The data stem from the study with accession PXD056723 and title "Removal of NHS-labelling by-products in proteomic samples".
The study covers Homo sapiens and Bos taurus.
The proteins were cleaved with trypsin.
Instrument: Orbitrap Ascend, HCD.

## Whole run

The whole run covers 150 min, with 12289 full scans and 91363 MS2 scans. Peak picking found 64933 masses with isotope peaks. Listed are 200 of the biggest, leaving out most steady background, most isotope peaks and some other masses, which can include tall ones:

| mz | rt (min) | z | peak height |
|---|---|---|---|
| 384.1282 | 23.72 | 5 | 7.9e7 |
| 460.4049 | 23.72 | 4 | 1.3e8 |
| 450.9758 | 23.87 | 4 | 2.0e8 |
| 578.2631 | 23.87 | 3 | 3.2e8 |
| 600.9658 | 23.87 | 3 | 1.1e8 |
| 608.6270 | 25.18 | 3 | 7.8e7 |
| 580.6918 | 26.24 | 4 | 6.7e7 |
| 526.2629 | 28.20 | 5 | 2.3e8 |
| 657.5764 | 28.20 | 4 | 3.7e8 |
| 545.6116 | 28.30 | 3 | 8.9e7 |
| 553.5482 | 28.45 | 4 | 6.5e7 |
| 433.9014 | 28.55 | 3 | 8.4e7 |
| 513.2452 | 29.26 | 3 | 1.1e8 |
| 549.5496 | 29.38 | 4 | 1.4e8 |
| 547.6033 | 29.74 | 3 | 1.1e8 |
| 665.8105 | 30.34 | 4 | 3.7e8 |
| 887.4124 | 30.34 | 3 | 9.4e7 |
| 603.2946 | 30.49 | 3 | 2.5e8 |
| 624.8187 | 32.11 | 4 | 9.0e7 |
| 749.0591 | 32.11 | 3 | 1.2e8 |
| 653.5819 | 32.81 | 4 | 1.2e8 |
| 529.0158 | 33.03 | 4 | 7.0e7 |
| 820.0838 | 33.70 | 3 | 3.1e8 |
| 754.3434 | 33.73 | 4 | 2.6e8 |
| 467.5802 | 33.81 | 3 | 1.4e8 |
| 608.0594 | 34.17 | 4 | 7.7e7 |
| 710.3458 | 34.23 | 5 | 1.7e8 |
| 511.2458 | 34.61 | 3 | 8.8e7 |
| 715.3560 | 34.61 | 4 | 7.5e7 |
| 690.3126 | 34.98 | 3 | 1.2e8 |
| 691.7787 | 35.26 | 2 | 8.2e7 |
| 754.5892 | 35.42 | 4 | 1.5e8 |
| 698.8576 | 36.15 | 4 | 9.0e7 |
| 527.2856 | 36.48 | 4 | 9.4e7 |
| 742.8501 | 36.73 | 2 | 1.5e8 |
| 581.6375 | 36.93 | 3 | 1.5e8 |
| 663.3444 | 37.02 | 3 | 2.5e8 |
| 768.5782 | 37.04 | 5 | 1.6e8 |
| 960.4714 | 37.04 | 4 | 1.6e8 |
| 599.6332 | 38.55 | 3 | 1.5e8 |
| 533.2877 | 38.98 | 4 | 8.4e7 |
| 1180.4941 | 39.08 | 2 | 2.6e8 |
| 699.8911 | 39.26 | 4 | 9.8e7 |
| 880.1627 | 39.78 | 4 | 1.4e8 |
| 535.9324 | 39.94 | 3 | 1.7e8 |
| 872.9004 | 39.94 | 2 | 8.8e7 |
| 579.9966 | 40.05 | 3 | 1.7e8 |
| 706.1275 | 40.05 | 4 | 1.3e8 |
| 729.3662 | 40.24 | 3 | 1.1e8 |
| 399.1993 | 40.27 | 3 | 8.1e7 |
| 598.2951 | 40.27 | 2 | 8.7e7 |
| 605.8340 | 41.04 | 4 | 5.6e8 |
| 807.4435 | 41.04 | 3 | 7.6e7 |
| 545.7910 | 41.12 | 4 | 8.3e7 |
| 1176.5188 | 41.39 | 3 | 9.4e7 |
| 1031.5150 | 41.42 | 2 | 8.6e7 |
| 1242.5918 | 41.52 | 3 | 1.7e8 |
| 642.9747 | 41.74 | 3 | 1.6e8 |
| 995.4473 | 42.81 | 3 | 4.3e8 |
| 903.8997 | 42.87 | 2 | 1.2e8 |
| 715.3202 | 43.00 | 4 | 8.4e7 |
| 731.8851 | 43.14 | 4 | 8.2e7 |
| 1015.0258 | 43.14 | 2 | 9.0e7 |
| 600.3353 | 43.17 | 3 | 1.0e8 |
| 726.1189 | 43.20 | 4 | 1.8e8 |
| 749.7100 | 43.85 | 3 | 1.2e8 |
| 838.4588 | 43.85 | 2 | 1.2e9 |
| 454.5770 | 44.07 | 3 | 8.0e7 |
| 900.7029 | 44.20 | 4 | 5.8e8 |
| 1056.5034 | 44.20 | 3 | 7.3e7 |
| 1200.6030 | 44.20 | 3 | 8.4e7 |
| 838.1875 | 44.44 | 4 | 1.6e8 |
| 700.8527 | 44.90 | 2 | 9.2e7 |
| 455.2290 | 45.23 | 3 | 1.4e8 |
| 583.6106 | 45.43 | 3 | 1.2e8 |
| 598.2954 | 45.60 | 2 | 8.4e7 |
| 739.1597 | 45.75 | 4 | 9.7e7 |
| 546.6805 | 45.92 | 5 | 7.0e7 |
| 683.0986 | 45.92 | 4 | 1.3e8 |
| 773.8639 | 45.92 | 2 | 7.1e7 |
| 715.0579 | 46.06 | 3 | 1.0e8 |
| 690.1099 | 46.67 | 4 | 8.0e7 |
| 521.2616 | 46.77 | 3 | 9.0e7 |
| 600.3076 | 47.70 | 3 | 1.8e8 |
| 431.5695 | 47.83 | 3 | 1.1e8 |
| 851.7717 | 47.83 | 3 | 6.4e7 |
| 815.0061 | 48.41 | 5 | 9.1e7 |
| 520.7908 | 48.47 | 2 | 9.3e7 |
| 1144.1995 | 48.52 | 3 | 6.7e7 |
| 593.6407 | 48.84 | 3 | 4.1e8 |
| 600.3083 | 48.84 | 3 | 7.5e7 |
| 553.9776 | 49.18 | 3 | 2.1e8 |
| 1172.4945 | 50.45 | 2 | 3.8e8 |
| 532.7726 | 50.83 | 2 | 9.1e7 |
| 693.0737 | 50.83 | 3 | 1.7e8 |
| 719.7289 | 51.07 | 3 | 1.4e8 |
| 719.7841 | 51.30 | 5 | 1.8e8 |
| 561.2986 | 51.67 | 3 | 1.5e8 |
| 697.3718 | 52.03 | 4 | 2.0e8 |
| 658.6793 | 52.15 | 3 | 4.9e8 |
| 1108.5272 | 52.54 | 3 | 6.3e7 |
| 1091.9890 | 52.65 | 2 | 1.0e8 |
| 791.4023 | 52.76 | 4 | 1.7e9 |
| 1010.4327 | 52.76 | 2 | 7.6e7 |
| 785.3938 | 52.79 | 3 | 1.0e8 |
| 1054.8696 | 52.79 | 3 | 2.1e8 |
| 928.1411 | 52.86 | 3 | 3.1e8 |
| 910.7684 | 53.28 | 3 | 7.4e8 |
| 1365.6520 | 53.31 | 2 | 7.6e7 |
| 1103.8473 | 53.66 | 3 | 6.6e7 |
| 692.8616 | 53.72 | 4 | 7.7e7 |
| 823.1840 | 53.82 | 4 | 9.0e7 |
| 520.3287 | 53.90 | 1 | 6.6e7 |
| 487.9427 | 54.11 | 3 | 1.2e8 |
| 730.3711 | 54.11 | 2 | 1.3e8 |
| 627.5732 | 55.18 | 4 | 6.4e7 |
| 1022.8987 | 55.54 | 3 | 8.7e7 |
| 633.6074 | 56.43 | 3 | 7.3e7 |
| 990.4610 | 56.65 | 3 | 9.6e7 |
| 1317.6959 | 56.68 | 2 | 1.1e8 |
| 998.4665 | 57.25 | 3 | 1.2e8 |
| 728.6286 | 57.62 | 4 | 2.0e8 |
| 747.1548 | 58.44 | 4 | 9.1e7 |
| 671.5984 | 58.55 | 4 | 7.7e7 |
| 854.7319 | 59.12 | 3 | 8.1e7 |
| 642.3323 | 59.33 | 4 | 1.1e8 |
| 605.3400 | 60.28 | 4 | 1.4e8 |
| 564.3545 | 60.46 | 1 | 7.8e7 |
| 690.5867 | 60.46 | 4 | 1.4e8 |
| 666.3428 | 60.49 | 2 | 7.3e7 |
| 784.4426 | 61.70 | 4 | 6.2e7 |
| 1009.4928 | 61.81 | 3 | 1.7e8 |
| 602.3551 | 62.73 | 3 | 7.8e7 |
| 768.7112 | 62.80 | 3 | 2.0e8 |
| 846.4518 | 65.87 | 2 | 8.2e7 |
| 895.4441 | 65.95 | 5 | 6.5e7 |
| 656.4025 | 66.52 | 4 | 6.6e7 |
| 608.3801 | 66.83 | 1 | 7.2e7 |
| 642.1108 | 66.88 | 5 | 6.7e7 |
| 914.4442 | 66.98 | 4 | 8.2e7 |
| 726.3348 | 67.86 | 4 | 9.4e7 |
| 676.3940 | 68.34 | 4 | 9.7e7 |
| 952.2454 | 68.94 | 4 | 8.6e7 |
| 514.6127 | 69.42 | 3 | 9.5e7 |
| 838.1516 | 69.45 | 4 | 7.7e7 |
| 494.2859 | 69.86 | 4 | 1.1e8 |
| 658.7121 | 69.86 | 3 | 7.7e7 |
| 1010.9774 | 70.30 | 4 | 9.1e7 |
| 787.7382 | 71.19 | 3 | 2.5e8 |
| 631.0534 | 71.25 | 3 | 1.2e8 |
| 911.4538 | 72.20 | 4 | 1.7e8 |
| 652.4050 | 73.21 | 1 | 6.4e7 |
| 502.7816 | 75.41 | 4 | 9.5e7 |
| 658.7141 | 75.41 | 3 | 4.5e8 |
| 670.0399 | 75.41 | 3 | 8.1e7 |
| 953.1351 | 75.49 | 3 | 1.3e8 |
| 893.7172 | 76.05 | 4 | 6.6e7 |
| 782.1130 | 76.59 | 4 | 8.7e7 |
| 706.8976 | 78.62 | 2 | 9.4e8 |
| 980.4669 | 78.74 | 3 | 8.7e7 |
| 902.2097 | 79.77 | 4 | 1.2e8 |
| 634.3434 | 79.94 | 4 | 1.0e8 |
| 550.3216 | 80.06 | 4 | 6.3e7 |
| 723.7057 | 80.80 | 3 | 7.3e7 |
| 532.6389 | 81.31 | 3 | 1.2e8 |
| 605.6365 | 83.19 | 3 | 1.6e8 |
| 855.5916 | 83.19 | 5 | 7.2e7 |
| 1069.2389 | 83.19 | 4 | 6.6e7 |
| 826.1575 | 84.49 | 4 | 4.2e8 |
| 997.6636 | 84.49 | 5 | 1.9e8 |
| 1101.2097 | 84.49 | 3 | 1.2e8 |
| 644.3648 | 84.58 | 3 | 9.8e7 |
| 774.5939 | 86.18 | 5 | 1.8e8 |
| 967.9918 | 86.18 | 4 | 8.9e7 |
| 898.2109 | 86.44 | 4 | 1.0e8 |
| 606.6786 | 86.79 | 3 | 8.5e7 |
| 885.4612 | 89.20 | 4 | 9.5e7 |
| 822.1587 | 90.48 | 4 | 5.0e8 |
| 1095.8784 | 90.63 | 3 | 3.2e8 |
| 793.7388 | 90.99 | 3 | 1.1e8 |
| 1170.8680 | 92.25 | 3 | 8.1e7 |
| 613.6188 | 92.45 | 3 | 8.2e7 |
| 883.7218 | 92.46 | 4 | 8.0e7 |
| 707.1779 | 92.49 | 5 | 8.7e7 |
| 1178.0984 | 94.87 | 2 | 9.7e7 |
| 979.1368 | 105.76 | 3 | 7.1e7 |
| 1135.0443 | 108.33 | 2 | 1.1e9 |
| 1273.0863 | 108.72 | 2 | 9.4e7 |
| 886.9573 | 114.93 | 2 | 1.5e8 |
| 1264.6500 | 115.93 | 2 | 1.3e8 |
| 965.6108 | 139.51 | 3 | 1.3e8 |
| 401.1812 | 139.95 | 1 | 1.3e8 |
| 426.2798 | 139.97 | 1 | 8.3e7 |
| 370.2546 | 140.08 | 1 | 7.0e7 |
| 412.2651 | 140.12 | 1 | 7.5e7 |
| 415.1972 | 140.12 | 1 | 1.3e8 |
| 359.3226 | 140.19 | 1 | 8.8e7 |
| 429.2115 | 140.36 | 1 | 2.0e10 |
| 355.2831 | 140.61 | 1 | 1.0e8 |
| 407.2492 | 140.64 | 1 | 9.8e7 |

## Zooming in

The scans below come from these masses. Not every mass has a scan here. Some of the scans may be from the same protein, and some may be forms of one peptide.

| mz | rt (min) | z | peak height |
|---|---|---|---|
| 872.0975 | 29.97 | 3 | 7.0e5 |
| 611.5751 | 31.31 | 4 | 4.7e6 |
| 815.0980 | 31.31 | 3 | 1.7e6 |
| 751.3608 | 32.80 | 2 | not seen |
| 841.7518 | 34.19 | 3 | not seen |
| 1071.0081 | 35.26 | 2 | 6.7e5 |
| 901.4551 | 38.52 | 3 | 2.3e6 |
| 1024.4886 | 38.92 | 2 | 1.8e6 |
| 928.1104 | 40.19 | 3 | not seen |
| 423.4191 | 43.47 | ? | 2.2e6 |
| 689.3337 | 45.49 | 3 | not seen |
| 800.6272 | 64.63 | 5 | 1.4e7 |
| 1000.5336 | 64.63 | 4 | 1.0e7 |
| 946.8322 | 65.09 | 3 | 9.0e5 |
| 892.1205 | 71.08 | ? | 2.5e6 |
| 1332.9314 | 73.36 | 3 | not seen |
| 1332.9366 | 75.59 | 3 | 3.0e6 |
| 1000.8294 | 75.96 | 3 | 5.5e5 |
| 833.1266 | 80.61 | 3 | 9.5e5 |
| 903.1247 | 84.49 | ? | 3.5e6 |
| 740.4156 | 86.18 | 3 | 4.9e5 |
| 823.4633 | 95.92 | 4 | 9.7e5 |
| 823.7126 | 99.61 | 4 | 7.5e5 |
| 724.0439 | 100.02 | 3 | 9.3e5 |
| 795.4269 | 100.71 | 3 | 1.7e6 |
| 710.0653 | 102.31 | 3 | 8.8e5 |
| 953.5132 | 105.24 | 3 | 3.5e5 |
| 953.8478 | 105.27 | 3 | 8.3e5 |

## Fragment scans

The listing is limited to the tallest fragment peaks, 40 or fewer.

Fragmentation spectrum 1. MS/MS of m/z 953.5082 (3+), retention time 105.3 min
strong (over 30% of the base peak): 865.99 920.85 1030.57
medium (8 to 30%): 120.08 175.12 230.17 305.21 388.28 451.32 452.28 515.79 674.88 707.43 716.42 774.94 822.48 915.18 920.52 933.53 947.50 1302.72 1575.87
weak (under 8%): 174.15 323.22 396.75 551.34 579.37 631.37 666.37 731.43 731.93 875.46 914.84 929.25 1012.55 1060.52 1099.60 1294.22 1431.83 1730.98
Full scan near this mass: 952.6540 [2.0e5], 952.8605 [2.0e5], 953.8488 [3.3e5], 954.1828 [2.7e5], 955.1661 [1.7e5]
Peak labels:
451.32 y1 +K(tmtpro)
579.37 y2 +Q
707.43 y3 +Q
933.53 y5 +PE
1030.57 y6 +P
515.79 y6²⁺
452.28 b1 +(tmtpro)-F
551.34 b2 +V
666.37 b3 +D
631.37 b5²⁺ +K(tmtpro)Y
674.88 b6²⁺ +S
731.43 b7²⁺ +I
774.94 b8²⁺ +S
1012.55 y6-H2O
1099.60 y7-H3PO4
822.48 b9-H2O²⁺
1730.98 b10-H3PO4
865.99 b10-H3PO4²⁺
920.85 prec-H3PO4³⁺
120.08 F immonium
305.21 cleaved tag
731.93 b7²⁺ M+1
Candidate: (tmtpro)-FVDK(tmtpro)YSISLS(ph)PPEQQK(tmtpro) (confident)

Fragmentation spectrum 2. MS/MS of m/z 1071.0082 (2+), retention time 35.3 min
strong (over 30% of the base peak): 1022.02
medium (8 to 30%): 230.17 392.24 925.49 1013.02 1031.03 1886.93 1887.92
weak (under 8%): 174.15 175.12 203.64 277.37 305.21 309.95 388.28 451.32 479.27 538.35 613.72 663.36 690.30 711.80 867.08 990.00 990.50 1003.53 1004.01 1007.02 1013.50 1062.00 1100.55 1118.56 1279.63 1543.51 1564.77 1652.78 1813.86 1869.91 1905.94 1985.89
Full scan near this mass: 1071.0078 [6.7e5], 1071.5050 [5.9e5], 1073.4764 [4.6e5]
Peak labels:
451.32 y1 +K(tmtpro)
538.35 y2 +S
925.49 y6
392.24 b1 +(tmtpro)-S
479.27 b2 +S
663.36 b4 +PS
1279.63 y10-H3PO4
1564.77 y13-H3PO4
1003.53 b8-H3PO4
1118.56 b9-H3PO4
1022.02 prec-H3PO4²⁺
1062.00 prec-H2O²⁺
305.21 cleaved tag
Candidate: (tmtpro)-SSPSTGS(ph)LDSGNESK(tmtpro) (likely); alternatively (tmtpro)-SSPST(ph)GSLDSGNESK(tmtpro) (unlikely)
The doubt is over which residue is modified.

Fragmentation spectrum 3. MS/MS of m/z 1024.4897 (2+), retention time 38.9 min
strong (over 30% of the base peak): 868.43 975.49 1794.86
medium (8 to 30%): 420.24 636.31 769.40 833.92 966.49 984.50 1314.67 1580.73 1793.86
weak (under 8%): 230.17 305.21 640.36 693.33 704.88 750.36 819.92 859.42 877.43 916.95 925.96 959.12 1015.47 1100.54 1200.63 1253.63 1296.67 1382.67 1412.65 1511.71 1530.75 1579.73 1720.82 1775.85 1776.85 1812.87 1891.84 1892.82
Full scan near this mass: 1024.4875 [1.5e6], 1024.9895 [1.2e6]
Peak labels:
1412.65 y10
420.24 b1 +(tmtpro)-D
636.31 b3 +TD
693.33 b4 +G
750.36 b5 +G
640.36 b7²⁺ +PK(tmtpro)
704.88 b8²⁺ +E
769.40 b9²⁺ +E
833.92 b10²⁺ +E
1200.63 y8-H3PO4
1314.67 y10-H3PO4
1530.75 y12-H3PO4
868.43 b11-H3PO4²⁺
916.95 b12-H3PO4²⁺
975.49 prec-H3PO4²⁺
1015.47 prec-H2O²⁺
305.21 cleaved tag
Candidate: (tmtpro)-DTDGGPK(tmtpro)EEES(ph)PV (confident)

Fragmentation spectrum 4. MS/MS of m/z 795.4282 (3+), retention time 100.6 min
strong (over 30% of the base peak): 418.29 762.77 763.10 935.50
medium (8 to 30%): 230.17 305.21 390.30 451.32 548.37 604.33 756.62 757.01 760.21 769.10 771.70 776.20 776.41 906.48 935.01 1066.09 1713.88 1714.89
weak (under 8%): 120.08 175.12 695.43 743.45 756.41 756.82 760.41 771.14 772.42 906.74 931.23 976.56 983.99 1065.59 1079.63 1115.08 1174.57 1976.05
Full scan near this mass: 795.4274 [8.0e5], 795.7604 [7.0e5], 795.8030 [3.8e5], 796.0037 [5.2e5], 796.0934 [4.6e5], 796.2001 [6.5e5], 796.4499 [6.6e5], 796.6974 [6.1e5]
Peak labels:
451.32 y1 +K(tmtpro)
548.37 y2 +P
695.43 y3 +F
604.33 y8²⁺
983.99 y15²⁺
418.29 b1 +(tmtpro)-I
743.45 b4 +PVE
772.42 y12-H3PO4²⁺
935.01 y15-H3PO4²⁺
1079.63 b8-H3PO4
390.30 a1
762.77 prec-H3PO4³⁺
120.08 F immonium
305.21 cleaved tag
763.10 prec-H3PO4³⁺ M+1
935.50 y15-H3PO4²⁺ M+1
Candidate: (tmtpro)-IPVEGPLS(ph)PSRGDFPK(tmtpro) (probable)

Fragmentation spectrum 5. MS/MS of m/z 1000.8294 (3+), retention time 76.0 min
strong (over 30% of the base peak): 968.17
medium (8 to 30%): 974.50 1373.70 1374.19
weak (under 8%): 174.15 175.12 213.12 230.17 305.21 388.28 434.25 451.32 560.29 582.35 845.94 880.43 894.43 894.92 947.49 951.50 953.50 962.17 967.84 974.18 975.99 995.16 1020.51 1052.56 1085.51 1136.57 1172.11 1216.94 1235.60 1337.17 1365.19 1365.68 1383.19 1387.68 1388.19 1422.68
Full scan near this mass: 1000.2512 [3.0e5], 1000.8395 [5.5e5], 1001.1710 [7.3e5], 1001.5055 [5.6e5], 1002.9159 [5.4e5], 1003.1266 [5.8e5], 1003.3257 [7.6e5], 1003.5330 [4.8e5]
Peak labels:
451.32 y1 +K(tmtpro)
582.35 y2 +M
1172.11 y17²⁺
434.25 b1 +(tmtpro)-E
560.29 b3-H3PO4
968.17 prec-H3PO4³⁺
995.16 prec-NH3³⁺
305.21 cleaved tag
Candidate: (tmtpro)-EGS(ph)FRVTTATEQAEREEIMK(tmtpro) (probable)

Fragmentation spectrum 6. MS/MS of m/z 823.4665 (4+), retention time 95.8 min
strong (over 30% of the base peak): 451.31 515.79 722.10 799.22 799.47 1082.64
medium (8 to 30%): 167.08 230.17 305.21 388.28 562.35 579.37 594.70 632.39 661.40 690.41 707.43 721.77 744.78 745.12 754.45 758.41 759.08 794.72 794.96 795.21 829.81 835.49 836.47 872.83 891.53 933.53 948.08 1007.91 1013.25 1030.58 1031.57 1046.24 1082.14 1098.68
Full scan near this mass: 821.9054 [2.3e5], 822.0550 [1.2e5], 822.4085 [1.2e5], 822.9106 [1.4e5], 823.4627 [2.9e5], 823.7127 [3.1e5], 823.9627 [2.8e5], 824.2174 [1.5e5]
Peak labels:
451.31 y1 +K(tmtpro)
579.37 y2 +Q
707.43 y3 +Q
836.47 y4 +E
933.53 y5 +P
1030.58 y6 +P
515.79 y6²⁺
1098.68 b4
562.35 y2-NH3
1082.14 b11-H3PO4²⁺
305.21 cleaved tag
1082.64 b11-H3PO4²⁺ M+1
Candidate: (tmtpro)-K(tmtpro)FVDK(tmtpro)YSISLS(ph)PPEQQK(tmtpro) (possible); alternatively (tmtpro)-K(tmtpro)FVDK(tmtpro)YS(ph)ISLSPPEQQK(tmtpro) (unlikely); alternatively (tmtpro)-K(tmtpro)FVDK(tmtpro)YSIS(ph)LSPPEQQK(tmtpro) (unlikely)
The doubt is over which residue is modified.

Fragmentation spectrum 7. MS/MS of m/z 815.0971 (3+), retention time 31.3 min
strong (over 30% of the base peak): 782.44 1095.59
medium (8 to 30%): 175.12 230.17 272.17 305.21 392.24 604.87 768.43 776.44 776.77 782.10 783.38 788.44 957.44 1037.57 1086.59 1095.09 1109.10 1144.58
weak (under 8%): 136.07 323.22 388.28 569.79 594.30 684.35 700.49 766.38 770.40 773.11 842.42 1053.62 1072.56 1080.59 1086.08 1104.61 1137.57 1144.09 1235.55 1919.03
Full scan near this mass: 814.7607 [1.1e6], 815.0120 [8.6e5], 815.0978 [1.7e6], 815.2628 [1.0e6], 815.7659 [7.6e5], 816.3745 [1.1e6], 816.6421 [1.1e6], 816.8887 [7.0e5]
Peak labels:
175.12 y1 +R
272.17 y2 +P
1235.55 y11
392.24 b1 +(tmtpro)-S
604.87 b6²⁺
1137.57 y11-H3PO4
1037.57 b15-H3PO4²⁺
782.44 prec-H3PO4³⁺
305.21 cleaved tag
Candidate: (tmtpro)-SVGK(tmtpro)VEPSSQSPGRS(ph)PR (likely); alternatively (tmtpro)-SVGK(tmtpro)VEPSSQS(ph)PGRSPR (unlikely); alternatively (tmtpro)-SVGK(tmtpro)VEPSS(ph)QSPGRSPR (unlikely)
The doubt is over which residue is modified.

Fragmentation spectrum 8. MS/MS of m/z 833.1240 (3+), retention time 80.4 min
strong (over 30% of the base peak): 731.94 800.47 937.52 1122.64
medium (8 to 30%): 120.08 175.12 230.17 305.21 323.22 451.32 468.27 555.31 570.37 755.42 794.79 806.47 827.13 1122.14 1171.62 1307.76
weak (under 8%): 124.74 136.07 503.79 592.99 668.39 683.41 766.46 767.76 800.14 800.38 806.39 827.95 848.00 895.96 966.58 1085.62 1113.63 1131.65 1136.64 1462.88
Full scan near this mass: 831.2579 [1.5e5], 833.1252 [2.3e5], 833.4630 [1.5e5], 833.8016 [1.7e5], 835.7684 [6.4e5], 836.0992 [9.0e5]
Peak labels:
451.32 y1 +K(tmtpro)
570.37 y4²⁺ +QQK(tmtpro)
683.41 y6²⁺ +PE
1462.88 y7 +P
731.94 y7²⁺
468.27 b1 +(tmtpro)-Y
555.31 b2 +S
668.39 b3 +I
755.42 b4 +S
766.46 y8-H3PO4²⁺
966.58 y12-H3PO4²⁺
937.52 b6-H3PO4
800.47 prec-H3PO4³⁺
827.13 prec-H2O³⁺
136.07 Y immonium
305.21 cleaved tag
Candidate: (tmtpro)-YSISLS(ph)PPEQQK(tmtpro)K(tmtpro) (confident)

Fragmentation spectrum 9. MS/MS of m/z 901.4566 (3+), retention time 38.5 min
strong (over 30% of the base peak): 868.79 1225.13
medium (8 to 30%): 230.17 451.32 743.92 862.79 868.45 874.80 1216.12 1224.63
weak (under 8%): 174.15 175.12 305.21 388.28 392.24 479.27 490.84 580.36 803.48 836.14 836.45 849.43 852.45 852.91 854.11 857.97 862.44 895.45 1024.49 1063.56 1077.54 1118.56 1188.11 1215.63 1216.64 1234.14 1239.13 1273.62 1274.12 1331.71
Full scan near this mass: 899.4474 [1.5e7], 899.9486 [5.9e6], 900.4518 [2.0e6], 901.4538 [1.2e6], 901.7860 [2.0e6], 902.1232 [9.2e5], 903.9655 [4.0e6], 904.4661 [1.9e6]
Peak labels:
451.32 y1 +K(tmtpro)
580.36 y2 +E
743.92 y8²⁺
857.97 y10²⁺ +LD
392.24 b1 +(tmtpro)-S
479.27 b2 +S
1063.56 y15-H3PO4²⁺
1118.56 b9-H3PO4
1077.54 b16-H3PO4²⁺
868.79 prec-H3PO4³⁺
895.45 prec-H2O³⁺
305.21 cleaved tag
Candidate: (tmtpro)-SSPS(ph)TGSLDSGNESK(tmtpro)EK(tmtpro) (possible); alternatively (tmtpro)-SSPSTGS(ph)LDSGNESK(tmtpro)EK(tmtpro) (unlikely); alternatively (tmtpro)-SSPST(ph)GSLDSGNESK(tmtpro)EK(tmtpro) (unlikely)
The doubt is over which residue is modified.

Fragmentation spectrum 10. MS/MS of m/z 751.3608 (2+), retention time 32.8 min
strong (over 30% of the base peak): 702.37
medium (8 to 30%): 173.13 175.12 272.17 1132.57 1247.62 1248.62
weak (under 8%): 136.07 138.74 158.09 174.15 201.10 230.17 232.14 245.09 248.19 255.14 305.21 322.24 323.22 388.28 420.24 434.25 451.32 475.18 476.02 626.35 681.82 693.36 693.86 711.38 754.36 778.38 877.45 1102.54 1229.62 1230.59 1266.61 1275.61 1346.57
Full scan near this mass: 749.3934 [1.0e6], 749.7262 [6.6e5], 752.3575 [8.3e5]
Peak labels:
175.12 y1 +R
272.17 y2 +P
434.25 b1 +(tmtpro)-E
778.38 b4 +QSE
877.45 b5 +V
158.09 y1-NH3
255.14 y2-NH3
626.35 y6-H3PO4
1132.57 b8-H3PO4
1229.62 b9-H3PO4
702.37 prec-H3PO4²⁺
305.21 cleaved tag
Candidate: (tmtpro)-EQSEVSVS(ph)PR (probable); alternatively (tmtpro)-EQSEVS(ph)VSPR (unlikely)
The doubt is over which residue is modified.

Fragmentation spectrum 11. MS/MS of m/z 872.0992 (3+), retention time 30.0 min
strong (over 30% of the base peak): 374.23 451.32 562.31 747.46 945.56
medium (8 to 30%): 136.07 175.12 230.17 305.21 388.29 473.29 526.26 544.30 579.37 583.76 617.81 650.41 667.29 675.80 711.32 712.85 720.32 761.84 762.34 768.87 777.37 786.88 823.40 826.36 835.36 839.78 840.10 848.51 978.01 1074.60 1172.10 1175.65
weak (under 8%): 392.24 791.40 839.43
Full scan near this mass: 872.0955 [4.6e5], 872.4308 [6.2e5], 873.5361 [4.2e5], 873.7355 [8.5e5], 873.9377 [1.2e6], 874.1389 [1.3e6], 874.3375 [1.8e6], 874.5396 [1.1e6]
Peak labels:
451.32 y1 +K(tmtpro)
579.37 y2 +Q
650.41 y3 +A
747.46 y4 +P
374.23 y4²⁺
848.51 y5 +T
945.56 y6 +P
473.29 y6²⁺
1074.60 y7 +E
1175.65 y8 +T
978.01 y16²⁺
392.24 b1 +(tmtpro)-S
583.76 b8²⁺
720.32 b11²⁺ +TTA
835.36 b13²⁺ +TE
562.31 b3-H3PO4
826.36 b5-H2O
675.80 b10-H2O²⁺
711.32 b11-H2O²⁺
761.84 b12-H2O²⁺
762.34 b12-NH3²⁺
839.43 prec-H3PO4³⁺
305.21 cleaved tag
Candidate: (tmtpro)-SST(ph)PSHGQTTATEPTPAQK(tmtpro) (likely); alternatively (tmtpro)-SS(ph)TPSHGQTTATEPTPAQK(tmtpro) (unlikely)
The doubt is over which residue is modified.

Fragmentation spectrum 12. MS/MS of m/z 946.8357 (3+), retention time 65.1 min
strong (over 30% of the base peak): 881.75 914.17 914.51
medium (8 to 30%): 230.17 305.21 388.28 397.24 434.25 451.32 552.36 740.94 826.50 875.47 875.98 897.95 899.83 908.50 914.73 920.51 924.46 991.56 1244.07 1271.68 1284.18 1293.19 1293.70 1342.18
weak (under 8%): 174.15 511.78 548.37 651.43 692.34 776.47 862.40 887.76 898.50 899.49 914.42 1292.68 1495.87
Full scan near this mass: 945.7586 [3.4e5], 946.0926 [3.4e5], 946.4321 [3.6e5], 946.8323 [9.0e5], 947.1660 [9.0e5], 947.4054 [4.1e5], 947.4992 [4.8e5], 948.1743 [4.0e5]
Peak labels:
451.32 y1 +K(tmtpro)
552.36 y2 +T
651.43 y3 +V
991.56 y6 +PNE
740.94 y8²⁺ +GK(tmtpro)
776.47 y9²⁺ +A
434.25 b1 +(tmtpro)-E
692.34 b3 +EE
924.46 b11²⁺
862.40 b5-H3PO4
875.47 b11-H3PO4²⁺
914.17 prec-H3PO4³⁺
305.21 cleaved tag
875.98 b11-H3PO4²⁺ M+1
914.51 prec-H3PO4³⁺ M+1
Candidate: (tmtpro)-EEETS(ph)IDVAGK(tmtpro)PNEVTK(tmtpro) (possible); alternatively (tmtpro)-EEET(ph)SIDVAGK(tmtpro)PNEVTK(tmtpro) (unlikely)
The doubt is over which residue is modified.

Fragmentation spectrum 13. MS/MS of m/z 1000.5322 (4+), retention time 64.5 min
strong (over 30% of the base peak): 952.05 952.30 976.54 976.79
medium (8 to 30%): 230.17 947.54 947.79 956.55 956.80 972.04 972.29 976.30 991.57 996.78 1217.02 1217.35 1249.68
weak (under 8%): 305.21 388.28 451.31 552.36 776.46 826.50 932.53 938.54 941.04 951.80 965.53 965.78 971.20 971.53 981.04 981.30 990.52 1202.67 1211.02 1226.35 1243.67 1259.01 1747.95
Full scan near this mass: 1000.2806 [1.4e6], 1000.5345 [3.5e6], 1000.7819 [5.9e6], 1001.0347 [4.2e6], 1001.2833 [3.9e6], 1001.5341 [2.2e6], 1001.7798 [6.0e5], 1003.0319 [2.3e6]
Peak labels:
451.31 y1 +K(tmtpro)
552.36 y2 +T
991.57 y6
776.46 y9²⁺ +AGK(tmtpro)
305.21 cleaved tag
Candidate: (tmtpro)-K(tmtpro)ES(ph)K(tmtpro)EEETS(ph)IDVAGK(tmtpro)PNEVTK(tmtpro) (unlikely); alternatively (tmtpro)-K(tmtpro)ES(ph)K(tmtpro)EEET(ph)SIDVAGK(tmtpro)PNEVTK(tmtpro) (unlikely); alternatively (tmtpro)-K(tmtpro)ESK(tmtpro)EEET(ph)S(ph)IDVAGK(tmtpro)PNEVTK(tmtpro) (unlikely)
The doubt is over which residue is modified.

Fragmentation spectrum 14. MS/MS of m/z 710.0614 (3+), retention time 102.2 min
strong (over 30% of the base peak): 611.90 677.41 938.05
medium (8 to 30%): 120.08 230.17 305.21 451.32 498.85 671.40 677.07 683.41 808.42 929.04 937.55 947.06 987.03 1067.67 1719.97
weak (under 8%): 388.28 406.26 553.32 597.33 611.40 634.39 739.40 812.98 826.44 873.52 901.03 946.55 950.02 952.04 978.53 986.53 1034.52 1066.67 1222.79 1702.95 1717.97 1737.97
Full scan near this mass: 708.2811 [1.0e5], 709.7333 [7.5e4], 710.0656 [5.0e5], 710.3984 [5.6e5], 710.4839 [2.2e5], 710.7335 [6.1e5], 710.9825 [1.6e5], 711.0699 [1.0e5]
Peak labels:
451.32 y1 +K(tmtpro)
498.85 y3²⁺ +LK(tmtpro)
1222.79 y5 +PE
611.90 y5²⁺
406.26 b1 +(tmtpro)-T
553.32 b2 +F
739.40 b3 +W
812.98 y8-H3PO4²⁺
808.42 b4-H3PO4
1034.52 b6-H3PO4
677.41 prec-H3PO4³⁺
120.08 F immonium
305.21 cleaved tag
Candidate: (tmtpro)-TFWS(ph)PELK(tmtpro)K(tmtpro) (confident)

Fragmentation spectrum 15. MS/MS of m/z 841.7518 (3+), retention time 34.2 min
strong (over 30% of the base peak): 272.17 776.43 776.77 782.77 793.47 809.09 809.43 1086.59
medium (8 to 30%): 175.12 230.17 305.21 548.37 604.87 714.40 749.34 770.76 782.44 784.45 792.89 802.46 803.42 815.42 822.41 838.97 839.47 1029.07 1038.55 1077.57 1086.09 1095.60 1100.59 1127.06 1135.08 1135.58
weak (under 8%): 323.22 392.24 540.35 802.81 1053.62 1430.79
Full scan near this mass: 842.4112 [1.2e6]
Peak labels:
175.12 y1 +R
272.17 y2 +P
749.34 y6
392.24 b1 +(tmtpro)-S
540.35 b5²⁺
604.87 b6²⁺ +E
838.97 b11-H3PO4²⁺
809.09 prec-H3PO4³⁺
305.21 cleaved tag
809.43 prec-H3PO4³⁺ M+1
839.47 b11-H3PO4²⁺ M+1
Candidate: (tmtpro)-SVGK(tmtpro)VEPSSQS(ph)PGRS(ph)PR (likely); alternatively (tmtpro)-SVGK(tmtpro)VEPSS(ph)QSPGRS(ph)PR (unlikely); alternatively (tmtpro)-SVGK(tmtpro)VEPS(ph)SQSPGRS(ph)PR (unlikely)
The doubt is over which residue is modified.

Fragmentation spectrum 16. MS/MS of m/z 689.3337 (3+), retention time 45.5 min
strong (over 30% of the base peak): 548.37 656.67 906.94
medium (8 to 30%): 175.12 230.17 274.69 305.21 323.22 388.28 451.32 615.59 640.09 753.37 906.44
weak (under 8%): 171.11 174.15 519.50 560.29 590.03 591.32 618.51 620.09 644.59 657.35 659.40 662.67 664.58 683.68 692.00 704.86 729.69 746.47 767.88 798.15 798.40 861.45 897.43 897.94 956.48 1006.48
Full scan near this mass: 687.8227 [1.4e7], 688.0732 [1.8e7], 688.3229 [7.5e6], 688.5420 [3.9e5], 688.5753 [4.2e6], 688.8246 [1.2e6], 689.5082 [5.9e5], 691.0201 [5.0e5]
Peak labels:
175.12 y1 +R
1006.48 y9
704.86 y12²⁺ +FRV
767.88 y14-H3PO4²⁺
560.29 b3-H3PO4
656.67 prec-H3PO4³⁺
305.21 cleaved tag
Candidate: (tmtpro)-EGS(ph)FRVTTATEQAER (likely)

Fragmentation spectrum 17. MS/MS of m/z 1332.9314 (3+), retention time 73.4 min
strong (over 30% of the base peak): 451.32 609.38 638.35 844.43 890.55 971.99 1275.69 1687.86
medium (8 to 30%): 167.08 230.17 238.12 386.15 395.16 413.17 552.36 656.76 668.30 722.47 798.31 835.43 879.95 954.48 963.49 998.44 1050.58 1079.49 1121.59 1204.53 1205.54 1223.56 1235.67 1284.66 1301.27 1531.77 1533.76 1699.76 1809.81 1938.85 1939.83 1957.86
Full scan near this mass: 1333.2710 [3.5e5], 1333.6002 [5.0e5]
Peak labels:
451.32 y1 +K(tmtpro)
552.36 y2 +T
609.38 y3 +G
722.47 y4 +L
890.55 y6 +PA
1050.58 y7 +C(cam)
1275.69 y10 +PGA
638.35 y10²⁺
1687.86 y16
844.43 y16²⁺
879.95 y17²⁺ +A
971.99 y19²⁺ +PS
835.43 y16-H2O²⁺
963.49 y19-NH3²⁺
386.15 int(PGAC(cam))
413.17 int(PGGGGS)
Candidate: (ac)-AEPSAATQSHS(ph)ISSSSFGAEPSAPGGGGSPGAC(cam)PALGTK(tmtpro) (unlikely); alternatively (ac)-AEPSAATQS(ph)HSISSSSFGAEPSAPGGGGSPGAC(cam)PALGTK(tmtpro) (unlikely); alternatively (ac)-AEPSAATQSHSISS(ph)SSFGAEPSAPGGGGSPGAC(cam)PALGTK(tmtpro) (unlikely); alternatively (ac)-AEPSAATQSHSISSS(ph)SFGAEPSAPGGGGSPGAC(cam)PALGTK(tmtpro) (unlikely)
The doubt is over which residue is modified.

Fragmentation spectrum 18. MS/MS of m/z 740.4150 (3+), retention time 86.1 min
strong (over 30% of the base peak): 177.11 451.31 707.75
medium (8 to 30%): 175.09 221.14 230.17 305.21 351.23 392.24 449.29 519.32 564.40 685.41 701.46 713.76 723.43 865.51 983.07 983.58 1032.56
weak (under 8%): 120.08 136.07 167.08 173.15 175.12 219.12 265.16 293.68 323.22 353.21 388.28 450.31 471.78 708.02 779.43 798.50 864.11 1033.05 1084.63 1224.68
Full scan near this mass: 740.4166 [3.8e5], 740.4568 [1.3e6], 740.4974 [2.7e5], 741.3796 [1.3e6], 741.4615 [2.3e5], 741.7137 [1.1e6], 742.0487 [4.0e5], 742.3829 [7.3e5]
Peak labels:
451.31 y1 +K(tmtpro)
564.40 y2 +L
701.46 y3 +H
351.23 y3²⁺
449.29 y5²⁺ +PV
392.24 b1 +(tmtpro)-S
685.41 b4 +PPV
798.50 b5 +L
1084.63 b9
519.32 y7-H3PO4²⁺
865.51 y15-H3PO4²⁺
1224.68 b11-H3PO4
779.43 b14-H3PO4²⁺
707.75 prec-H3PO4³⁺
305.21 cleaved tag
Candidate: (tmtpro)-SPPVLGSAAAS(ph)PVHLK(tmtpro) (confident)

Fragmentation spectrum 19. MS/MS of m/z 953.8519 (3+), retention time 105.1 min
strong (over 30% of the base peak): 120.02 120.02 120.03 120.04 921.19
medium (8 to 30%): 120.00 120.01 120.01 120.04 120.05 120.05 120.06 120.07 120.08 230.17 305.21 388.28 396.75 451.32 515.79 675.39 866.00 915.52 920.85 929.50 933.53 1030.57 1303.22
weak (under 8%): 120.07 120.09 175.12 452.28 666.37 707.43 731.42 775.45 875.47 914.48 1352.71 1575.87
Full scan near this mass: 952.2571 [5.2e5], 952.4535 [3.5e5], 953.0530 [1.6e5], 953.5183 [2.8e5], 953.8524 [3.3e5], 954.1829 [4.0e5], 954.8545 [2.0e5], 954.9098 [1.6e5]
Peak labels:
451.32 y1 +K(tmtpro)
707.43 y3 +QQ
933.53 y5 +PE
1030.57 y6 +P
515.79 y6²⁺
452.28 b1 +(tmtpro)-F
666.37 b3 +VD
731.42 b7²⁺
915.52 y5-H2O
866.00 b10-H3PO4²⁺
920.85 prec-H3PO4³⁺
120.08 F immonium
305.21 cleaved tag
921.19 prec-H3PO4³⁺ M+1
Candidate: (tmtpro)-FVDK(tmtpro)YSISLS(ph)PPEQQK(tmtpro) via the M+1 peak (likely); alternatively (tmtpro)-FVDK(tmtpro)YSIS(ph)LSPPEQQK(tmtpro) via the M+1 peak (unlikely)
The doubt is over which residue is modified.

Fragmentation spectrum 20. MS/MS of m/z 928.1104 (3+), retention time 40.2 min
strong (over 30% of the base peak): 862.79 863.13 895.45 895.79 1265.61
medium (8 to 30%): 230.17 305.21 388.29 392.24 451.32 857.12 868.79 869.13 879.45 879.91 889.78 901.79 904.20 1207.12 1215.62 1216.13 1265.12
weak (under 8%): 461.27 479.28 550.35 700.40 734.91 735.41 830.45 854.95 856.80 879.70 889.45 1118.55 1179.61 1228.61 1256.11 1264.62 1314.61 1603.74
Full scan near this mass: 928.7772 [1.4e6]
Peak labels:
451.32 y1 +K(tmtpro)
550.35 y4²⁺ +SK(tmtpro)E
700.40 y7²⁺ +GNE
392.24 b1 +(tmtpro)-S
479.28 b2 +S
734.91 y8-H3PO4²⁺
461.27 b2-H2O
1118.55 b9-H3PO4
895.45 prec-H3PO4³⁺
305.21 cleaved tag
735.41 y8-H3PO4²⁺ M+1
895.79 prec-H3PO4³⁺ M+1
Candidate: (tmtpro)-SSPS(ph)TGSLDS(ph)GNESK(tmtpro)EK(tmtpro) (possible); alternatively (tmtpro)-SSPST(ph)GSLDS(ph)GNESK(tmtpro)EK(tmtpro) (unlikely); alternatively (tmtpro)-SSPSTGS(ph)LDS(ph)GNESK(tmtpro)EK(tmtpro) (unlikely); alternatively (tmtpro)-SS(ph)PSTGSLDS(ph)GNESK(tmtpro)EK(tmtpro) (unlikely)
The doubt is over which residue is modified.

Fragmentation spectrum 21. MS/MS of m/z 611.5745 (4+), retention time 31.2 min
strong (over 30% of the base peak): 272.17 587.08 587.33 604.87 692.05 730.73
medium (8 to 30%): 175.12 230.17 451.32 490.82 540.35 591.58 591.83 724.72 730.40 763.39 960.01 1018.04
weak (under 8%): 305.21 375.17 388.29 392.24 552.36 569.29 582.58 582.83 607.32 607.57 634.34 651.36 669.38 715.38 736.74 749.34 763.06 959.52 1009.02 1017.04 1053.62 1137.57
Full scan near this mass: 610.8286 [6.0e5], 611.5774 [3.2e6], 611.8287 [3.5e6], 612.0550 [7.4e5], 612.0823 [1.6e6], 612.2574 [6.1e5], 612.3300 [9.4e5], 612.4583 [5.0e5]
Peak labels:
175.12 y1 +R
272.17 y2 +P
749.34 y6
375.17 y6²⁺
392.24 b1 +(tmtpro)-S
490.82 b4²⁺ +VGK(tmtpro)
540.35 b5²⁺ +V
604.87 b6²⁺ +E
724.72 b15³⁺
651.36 y6-H3PO4
1137.57 y11-H3PO4
569.29 y11-H3PO4²⁺
587.08 prec-H3PO4⁴⁺
607.32 prec-NH3⁴⁺
305.21 cleaved tag
587.33 prec-H3PO4⁴⁺ M+1
607.57 prec-NH3⁴⁺ M+1
Candidate: (tmtpro)-SVGK(tmtpro)VEPSSQSPGRS(ph)PR (probable)

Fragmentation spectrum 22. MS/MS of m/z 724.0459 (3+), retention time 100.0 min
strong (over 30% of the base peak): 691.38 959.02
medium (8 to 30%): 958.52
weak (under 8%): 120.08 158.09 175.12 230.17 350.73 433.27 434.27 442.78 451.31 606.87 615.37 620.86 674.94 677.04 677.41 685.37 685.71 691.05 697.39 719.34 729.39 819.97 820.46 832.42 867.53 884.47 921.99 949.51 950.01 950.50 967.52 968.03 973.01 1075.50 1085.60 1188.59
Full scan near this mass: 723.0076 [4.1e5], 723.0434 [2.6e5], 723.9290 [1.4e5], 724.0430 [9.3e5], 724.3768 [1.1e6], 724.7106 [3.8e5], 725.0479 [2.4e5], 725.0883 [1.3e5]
Peak labels:
175.12 y1 +R
719.34 y6
832.42 y7 +L
1075.50 y9 +NE
1188.59 y10 +I
729.39 y12²⁺ +LR
433.27 b1 +(tmtpro)-Q
158.09 y1-NH3
615.37 b3-H3PO4
442.78 b5-H3PO4²⁺
620.86 b8-H3PO4²⁺
677.41 b9-H3PO4²⁺
819.97 b12-H3PO4²⁺
949.51 b14-H3PO4²⁺
691.38 prec-H3PO4³⁺
Candidate: (tmtpro)-QLS(ph)LRINELPSTMQR (confident)

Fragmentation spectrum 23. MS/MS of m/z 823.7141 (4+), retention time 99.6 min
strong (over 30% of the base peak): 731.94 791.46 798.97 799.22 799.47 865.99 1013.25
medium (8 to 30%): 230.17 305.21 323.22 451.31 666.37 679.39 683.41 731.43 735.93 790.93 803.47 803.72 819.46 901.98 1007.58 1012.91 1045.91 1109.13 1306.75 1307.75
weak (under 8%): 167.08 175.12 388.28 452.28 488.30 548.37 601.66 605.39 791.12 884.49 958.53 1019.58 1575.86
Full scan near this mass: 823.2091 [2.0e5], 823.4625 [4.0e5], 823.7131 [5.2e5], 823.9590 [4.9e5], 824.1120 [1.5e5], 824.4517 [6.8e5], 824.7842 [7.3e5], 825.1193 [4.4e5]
Peak labels:
451.31 y1 +K(tmtpro)
683.41 y6²⁺
731.94 y7²⁺ +P
488.30 y7³⁺
452.28 b1 +(tmtpro)-F
666.37 b3 +VD
731.43 b7²⁺
865.99 b10-H3PO4²⁺
798.97 prec-H3PO4⁴⁺
305.21 cleaved tag
799.22 prec-H3PO4⁴⁺ M+1
799.47 prec-H3PO4⁴⁺ M+2
Candidate: (tmtpro)-FVDK(tmtpro)YSISLS(ph)PPEQQK(tmtpro)K(tmtpro) via the M+1 peak (likely); alternatively (tmtpro)-FVDK(tmtpro)YSIS(ph)LSPPEQQK(tmtpro)K(tmtpro) via the M+1 peak (unlikely)
The doubt is over which residue is modified.

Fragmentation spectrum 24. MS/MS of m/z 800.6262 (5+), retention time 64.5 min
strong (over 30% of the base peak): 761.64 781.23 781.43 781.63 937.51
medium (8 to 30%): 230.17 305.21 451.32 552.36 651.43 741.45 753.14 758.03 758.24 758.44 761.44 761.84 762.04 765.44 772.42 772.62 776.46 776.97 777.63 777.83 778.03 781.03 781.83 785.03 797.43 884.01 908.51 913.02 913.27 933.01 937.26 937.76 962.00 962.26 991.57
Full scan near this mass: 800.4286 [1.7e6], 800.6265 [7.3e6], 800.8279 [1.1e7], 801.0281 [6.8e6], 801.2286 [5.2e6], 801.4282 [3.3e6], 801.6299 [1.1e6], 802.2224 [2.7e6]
Peak labels:
451.32 y1 +K(tmtpro)
552.36 y2 +T
651.43 y3 +V
991.57 y6 +PNE
776.46 y9²⁺ +AGK(tmtpro)
781.03 prec-H3PO4⁵⁺
305.21 cleaved tag
776.97 y9²⁺ M+1
Candidate: (tmtpro)-K(tmtpro)ES(ph)K(tmtpro)EEETS(ph)IDVAGK(tmtpro)PNEVTK(tmtpro) (possible); alternatively (tmtpro)-K(tmtpro)ES(ph)K(tmtpro)EEET(ph)SIDVAGK(tmtpro)PNEVTK(tmtpro) (unlikely); alternatively (tmtpro)-K(tmtpro)ESK(tmtpro)EEET(ph)S(ph)IDVAGK(tmtpro)PNEVTK(tmtpro) (unlikely)
The doubt is over which residue is modified.

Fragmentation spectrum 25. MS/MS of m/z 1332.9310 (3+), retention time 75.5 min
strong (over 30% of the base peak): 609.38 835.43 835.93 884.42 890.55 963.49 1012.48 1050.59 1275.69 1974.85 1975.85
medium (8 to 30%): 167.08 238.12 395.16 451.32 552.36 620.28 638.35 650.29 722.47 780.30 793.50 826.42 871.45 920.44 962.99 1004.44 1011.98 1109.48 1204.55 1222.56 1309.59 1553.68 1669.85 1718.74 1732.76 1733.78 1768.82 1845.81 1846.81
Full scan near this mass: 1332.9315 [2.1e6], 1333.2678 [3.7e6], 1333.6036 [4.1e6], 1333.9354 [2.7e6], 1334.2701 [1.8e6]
Peak labels:
451.32 y1 +K(tmtpro)
552.36 y2 +T
609.38 y3 +G
722.47 y4 +L
793.50 y5 +A
890.55 y6 +P
1050.59 y7 +C(cam)
1275.69 y10 +PGA
638.35 y10²⁺
884.42 y16²⁺
1011.98 y19²⁺ +PSA
1109.48 b11
1222.56 b12 +I
1309.59 b13 +S
1845.81 b19
1974.85 b20 +E
1669.85 y16-H3PO4
835.43 y16-H3PO4²⁺
962.99 y19-H3PO4²⁺
1004.44 b10-H2O
1204.55 b12-H2O
835.93 y16-H3PO4²⁺ M+1
963.49 y19-H3PO4²⁺ M+1
1012.48 y19²⁺ M+1
1846.81 b19 M+1
1975.85 b20 M+1
Candidate: (ac)-AEPSAATQSHSISSSSFGAEPSAPGGGGS(ph)PGAC(cam)PALGTK(tmtpro) (probable)

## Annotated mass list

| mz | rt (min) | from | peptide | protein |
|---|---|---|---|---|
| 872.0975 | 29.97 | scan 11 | (tmtpro)-SST(ph)PSHGQTTATEPTPAQK(tmtpro) (site uncertain) | BCL9 |
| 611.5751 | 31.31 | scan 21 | (tmtpro)-SVGK(tmtpro)VEPSSQSPGRS(ph)PR | ERC1 |
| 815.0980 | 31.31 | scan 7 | (tmtpro)-SVGK(tmtpro)VEPSSQSPGRS(ph)PR (site uncertain) | ERC1 |
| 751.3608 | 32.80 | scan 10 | (tmtpro)-EQSEVSVS(ph)PR (site uncertain) | RSRC2 |
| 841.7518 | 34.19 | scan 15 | (tmtpro)-SVGK(tmtpro)VEPSSQS(ph)PGRS(ph)PR (site uncertain) | ERC1 |
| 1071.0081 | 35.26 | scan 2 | (tmtpro)-SSPSTGS(ph)LDSGNESK(tmtpro) (site uncertain) | ACAP2 |
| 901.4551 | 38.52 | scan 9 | (tmtpro)-SSPS(ph)TGSLDSGNESK(tmtpro)EK(tmtpro) (site uncertain) | ACAP2 |
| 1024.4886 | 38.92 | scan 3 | (tmtpro)-DTDGGPK(tmtpro)EEES(ph)PV | SLC16A1 |
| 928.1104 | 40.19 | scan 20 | (tmtpro)-SSPS(ph)TGSLDS(ph)GNESK(tmtpro)EK(tmtpro) (site uncertain) | ACAP2 |
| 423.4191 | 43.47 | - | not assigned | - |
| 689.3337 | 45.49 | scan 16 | (tmtpro)-EGS(ph)FRVTTATEQAER (uncertain) | NUMB, if the peptide is right |
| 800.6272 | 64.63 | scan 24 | (tmtpro)-K(tmtpro)ES(ph)K(tmtpro)EEETS(ph)IDVAGK(tmtpro)PNEVTK(tmtpro) (site uncertain) | SLC16A1 |
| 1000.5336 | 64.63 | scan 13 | (tmtpro)-K(tmtpro)ES(ph)K(tmtpro)EEETS(ph)IDVAGK(tmtpro)PNEVTK(tmtpro) (only a guess) | SLC16A1, if the peptide is right |
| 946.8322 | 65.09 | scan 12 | (tmtpro)-EEETS(ph)IDVAGK(tmtpro)PNEVTK(tmtpro) (site uncertain) | SLC16A1 |
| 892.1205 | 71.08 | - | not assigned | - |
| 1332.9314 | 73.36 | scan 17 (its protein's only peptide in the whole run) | (ac)-AEPSAATQSHS(ph)ISSSSFGAEPSAPGGGGSPGAC(cam)PALGTK(tmtpro) (only a guess) | RTN3, if the peptide is right (rests on one peptide) |
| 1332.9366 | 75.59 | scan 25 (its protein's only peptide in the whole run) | (ac)-AEPSAATQSHSISSSSFGAEPSAPGGGGS(ph)PGAC(cam)PALGTK(tmtpro) | RTN3 (rests on one peptide) |
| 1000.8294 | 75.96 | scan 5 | (tmtpro)-EGS(ph)FRVTTATEQAEREEIMK(tmtpro) | NUMB |
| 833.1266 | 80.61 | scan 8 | (tmtpro)-YSISLS(ph)PPEQQK(tmtpro)K(tmtpro) | ACAP2 |
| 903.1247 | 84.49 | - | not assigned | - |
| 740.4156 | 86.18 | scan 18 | (tmtpro)-SPPVLGSAAAS(ph)PVHLK(tmtpro) | BCL9 |
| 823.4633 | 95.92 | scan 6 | (tmtpro)-K(tmtpro)FVDK(tmtpro)YSISLS(ph)PPEQQK(tmtpro) (site uncertain) | ACAP2 |
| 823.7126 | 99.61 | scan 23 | (tmtpro)-FVDK(tmtpro)YSISLS(ph)PPEQQK(tmtpro)K(tmtpro) via the M+1 peak (site uncertain) | ACAP2 |
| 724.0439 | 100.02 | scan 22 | (tmtpro)-QLS(ph)LRINELPSTMQR | NUMB |
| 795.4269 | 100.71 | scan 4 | (tmtpro)-IPVEGPLS(ph)PSRGDFPK(tmtpro) | BCL9 |
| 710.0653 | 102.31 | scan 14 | (tmtpro)-TFWS(ph)PELK(tmtpro)K(tmtpro) | ERC1 (or a close relative) |
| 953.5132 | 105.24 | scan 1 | (tmtpro)-FVDK(tmtpro)YSISLS(ph)PPEQQK(tmtpro) | ACAP2 |
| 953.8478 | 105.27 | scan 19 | (tmtpro)-FVDK(tmtpro)YSISLS(ph)PPEQQK(tmtpro) via the M+1 peak (site uncertain) | ACAP2 |

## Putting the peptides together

- Scans 1, 2, 6, 8, 9, 19, 20 and 23: 6 peptides of Arf-GAP with coiled-coil, ANK repeat and PH domain-containing protein 2 (ACAP2, Q15057). These scans cover residues 378-394 and 511-528 of its 778 residues.
- Scans 3, 12 and 24: 3 peptides of Monocarboxylate transporter 1 (SLC16A1, P53985). These scans cover residues 459-479 and 488-500 of its 500 residues. Scan 13 may belong here too.
- Scans 4, 11 and 18: 3 peptides of B-cell CLL/lymphoma 9 protein (BCL9, O00512). These scans cover residues 153-171, 680-695 and 907-922 of its 1426 residues.
- Scans 5 and 22: 2 peptides of Protein numb homolog (NUMB, P49757). These scans cover residues 192-211 and 293-307 of its 651 residues. Scan 16 may belong here too.
- Scans 7, 14, 15 and 21: 2 peptides of ELKS/Rab6-interacting/CAST family member 1 (ERC1, Q8IUD2). These scans cover residues 7-23 and 188-196 of its 1116 residues. 1 of the peptides could also come from a close relative.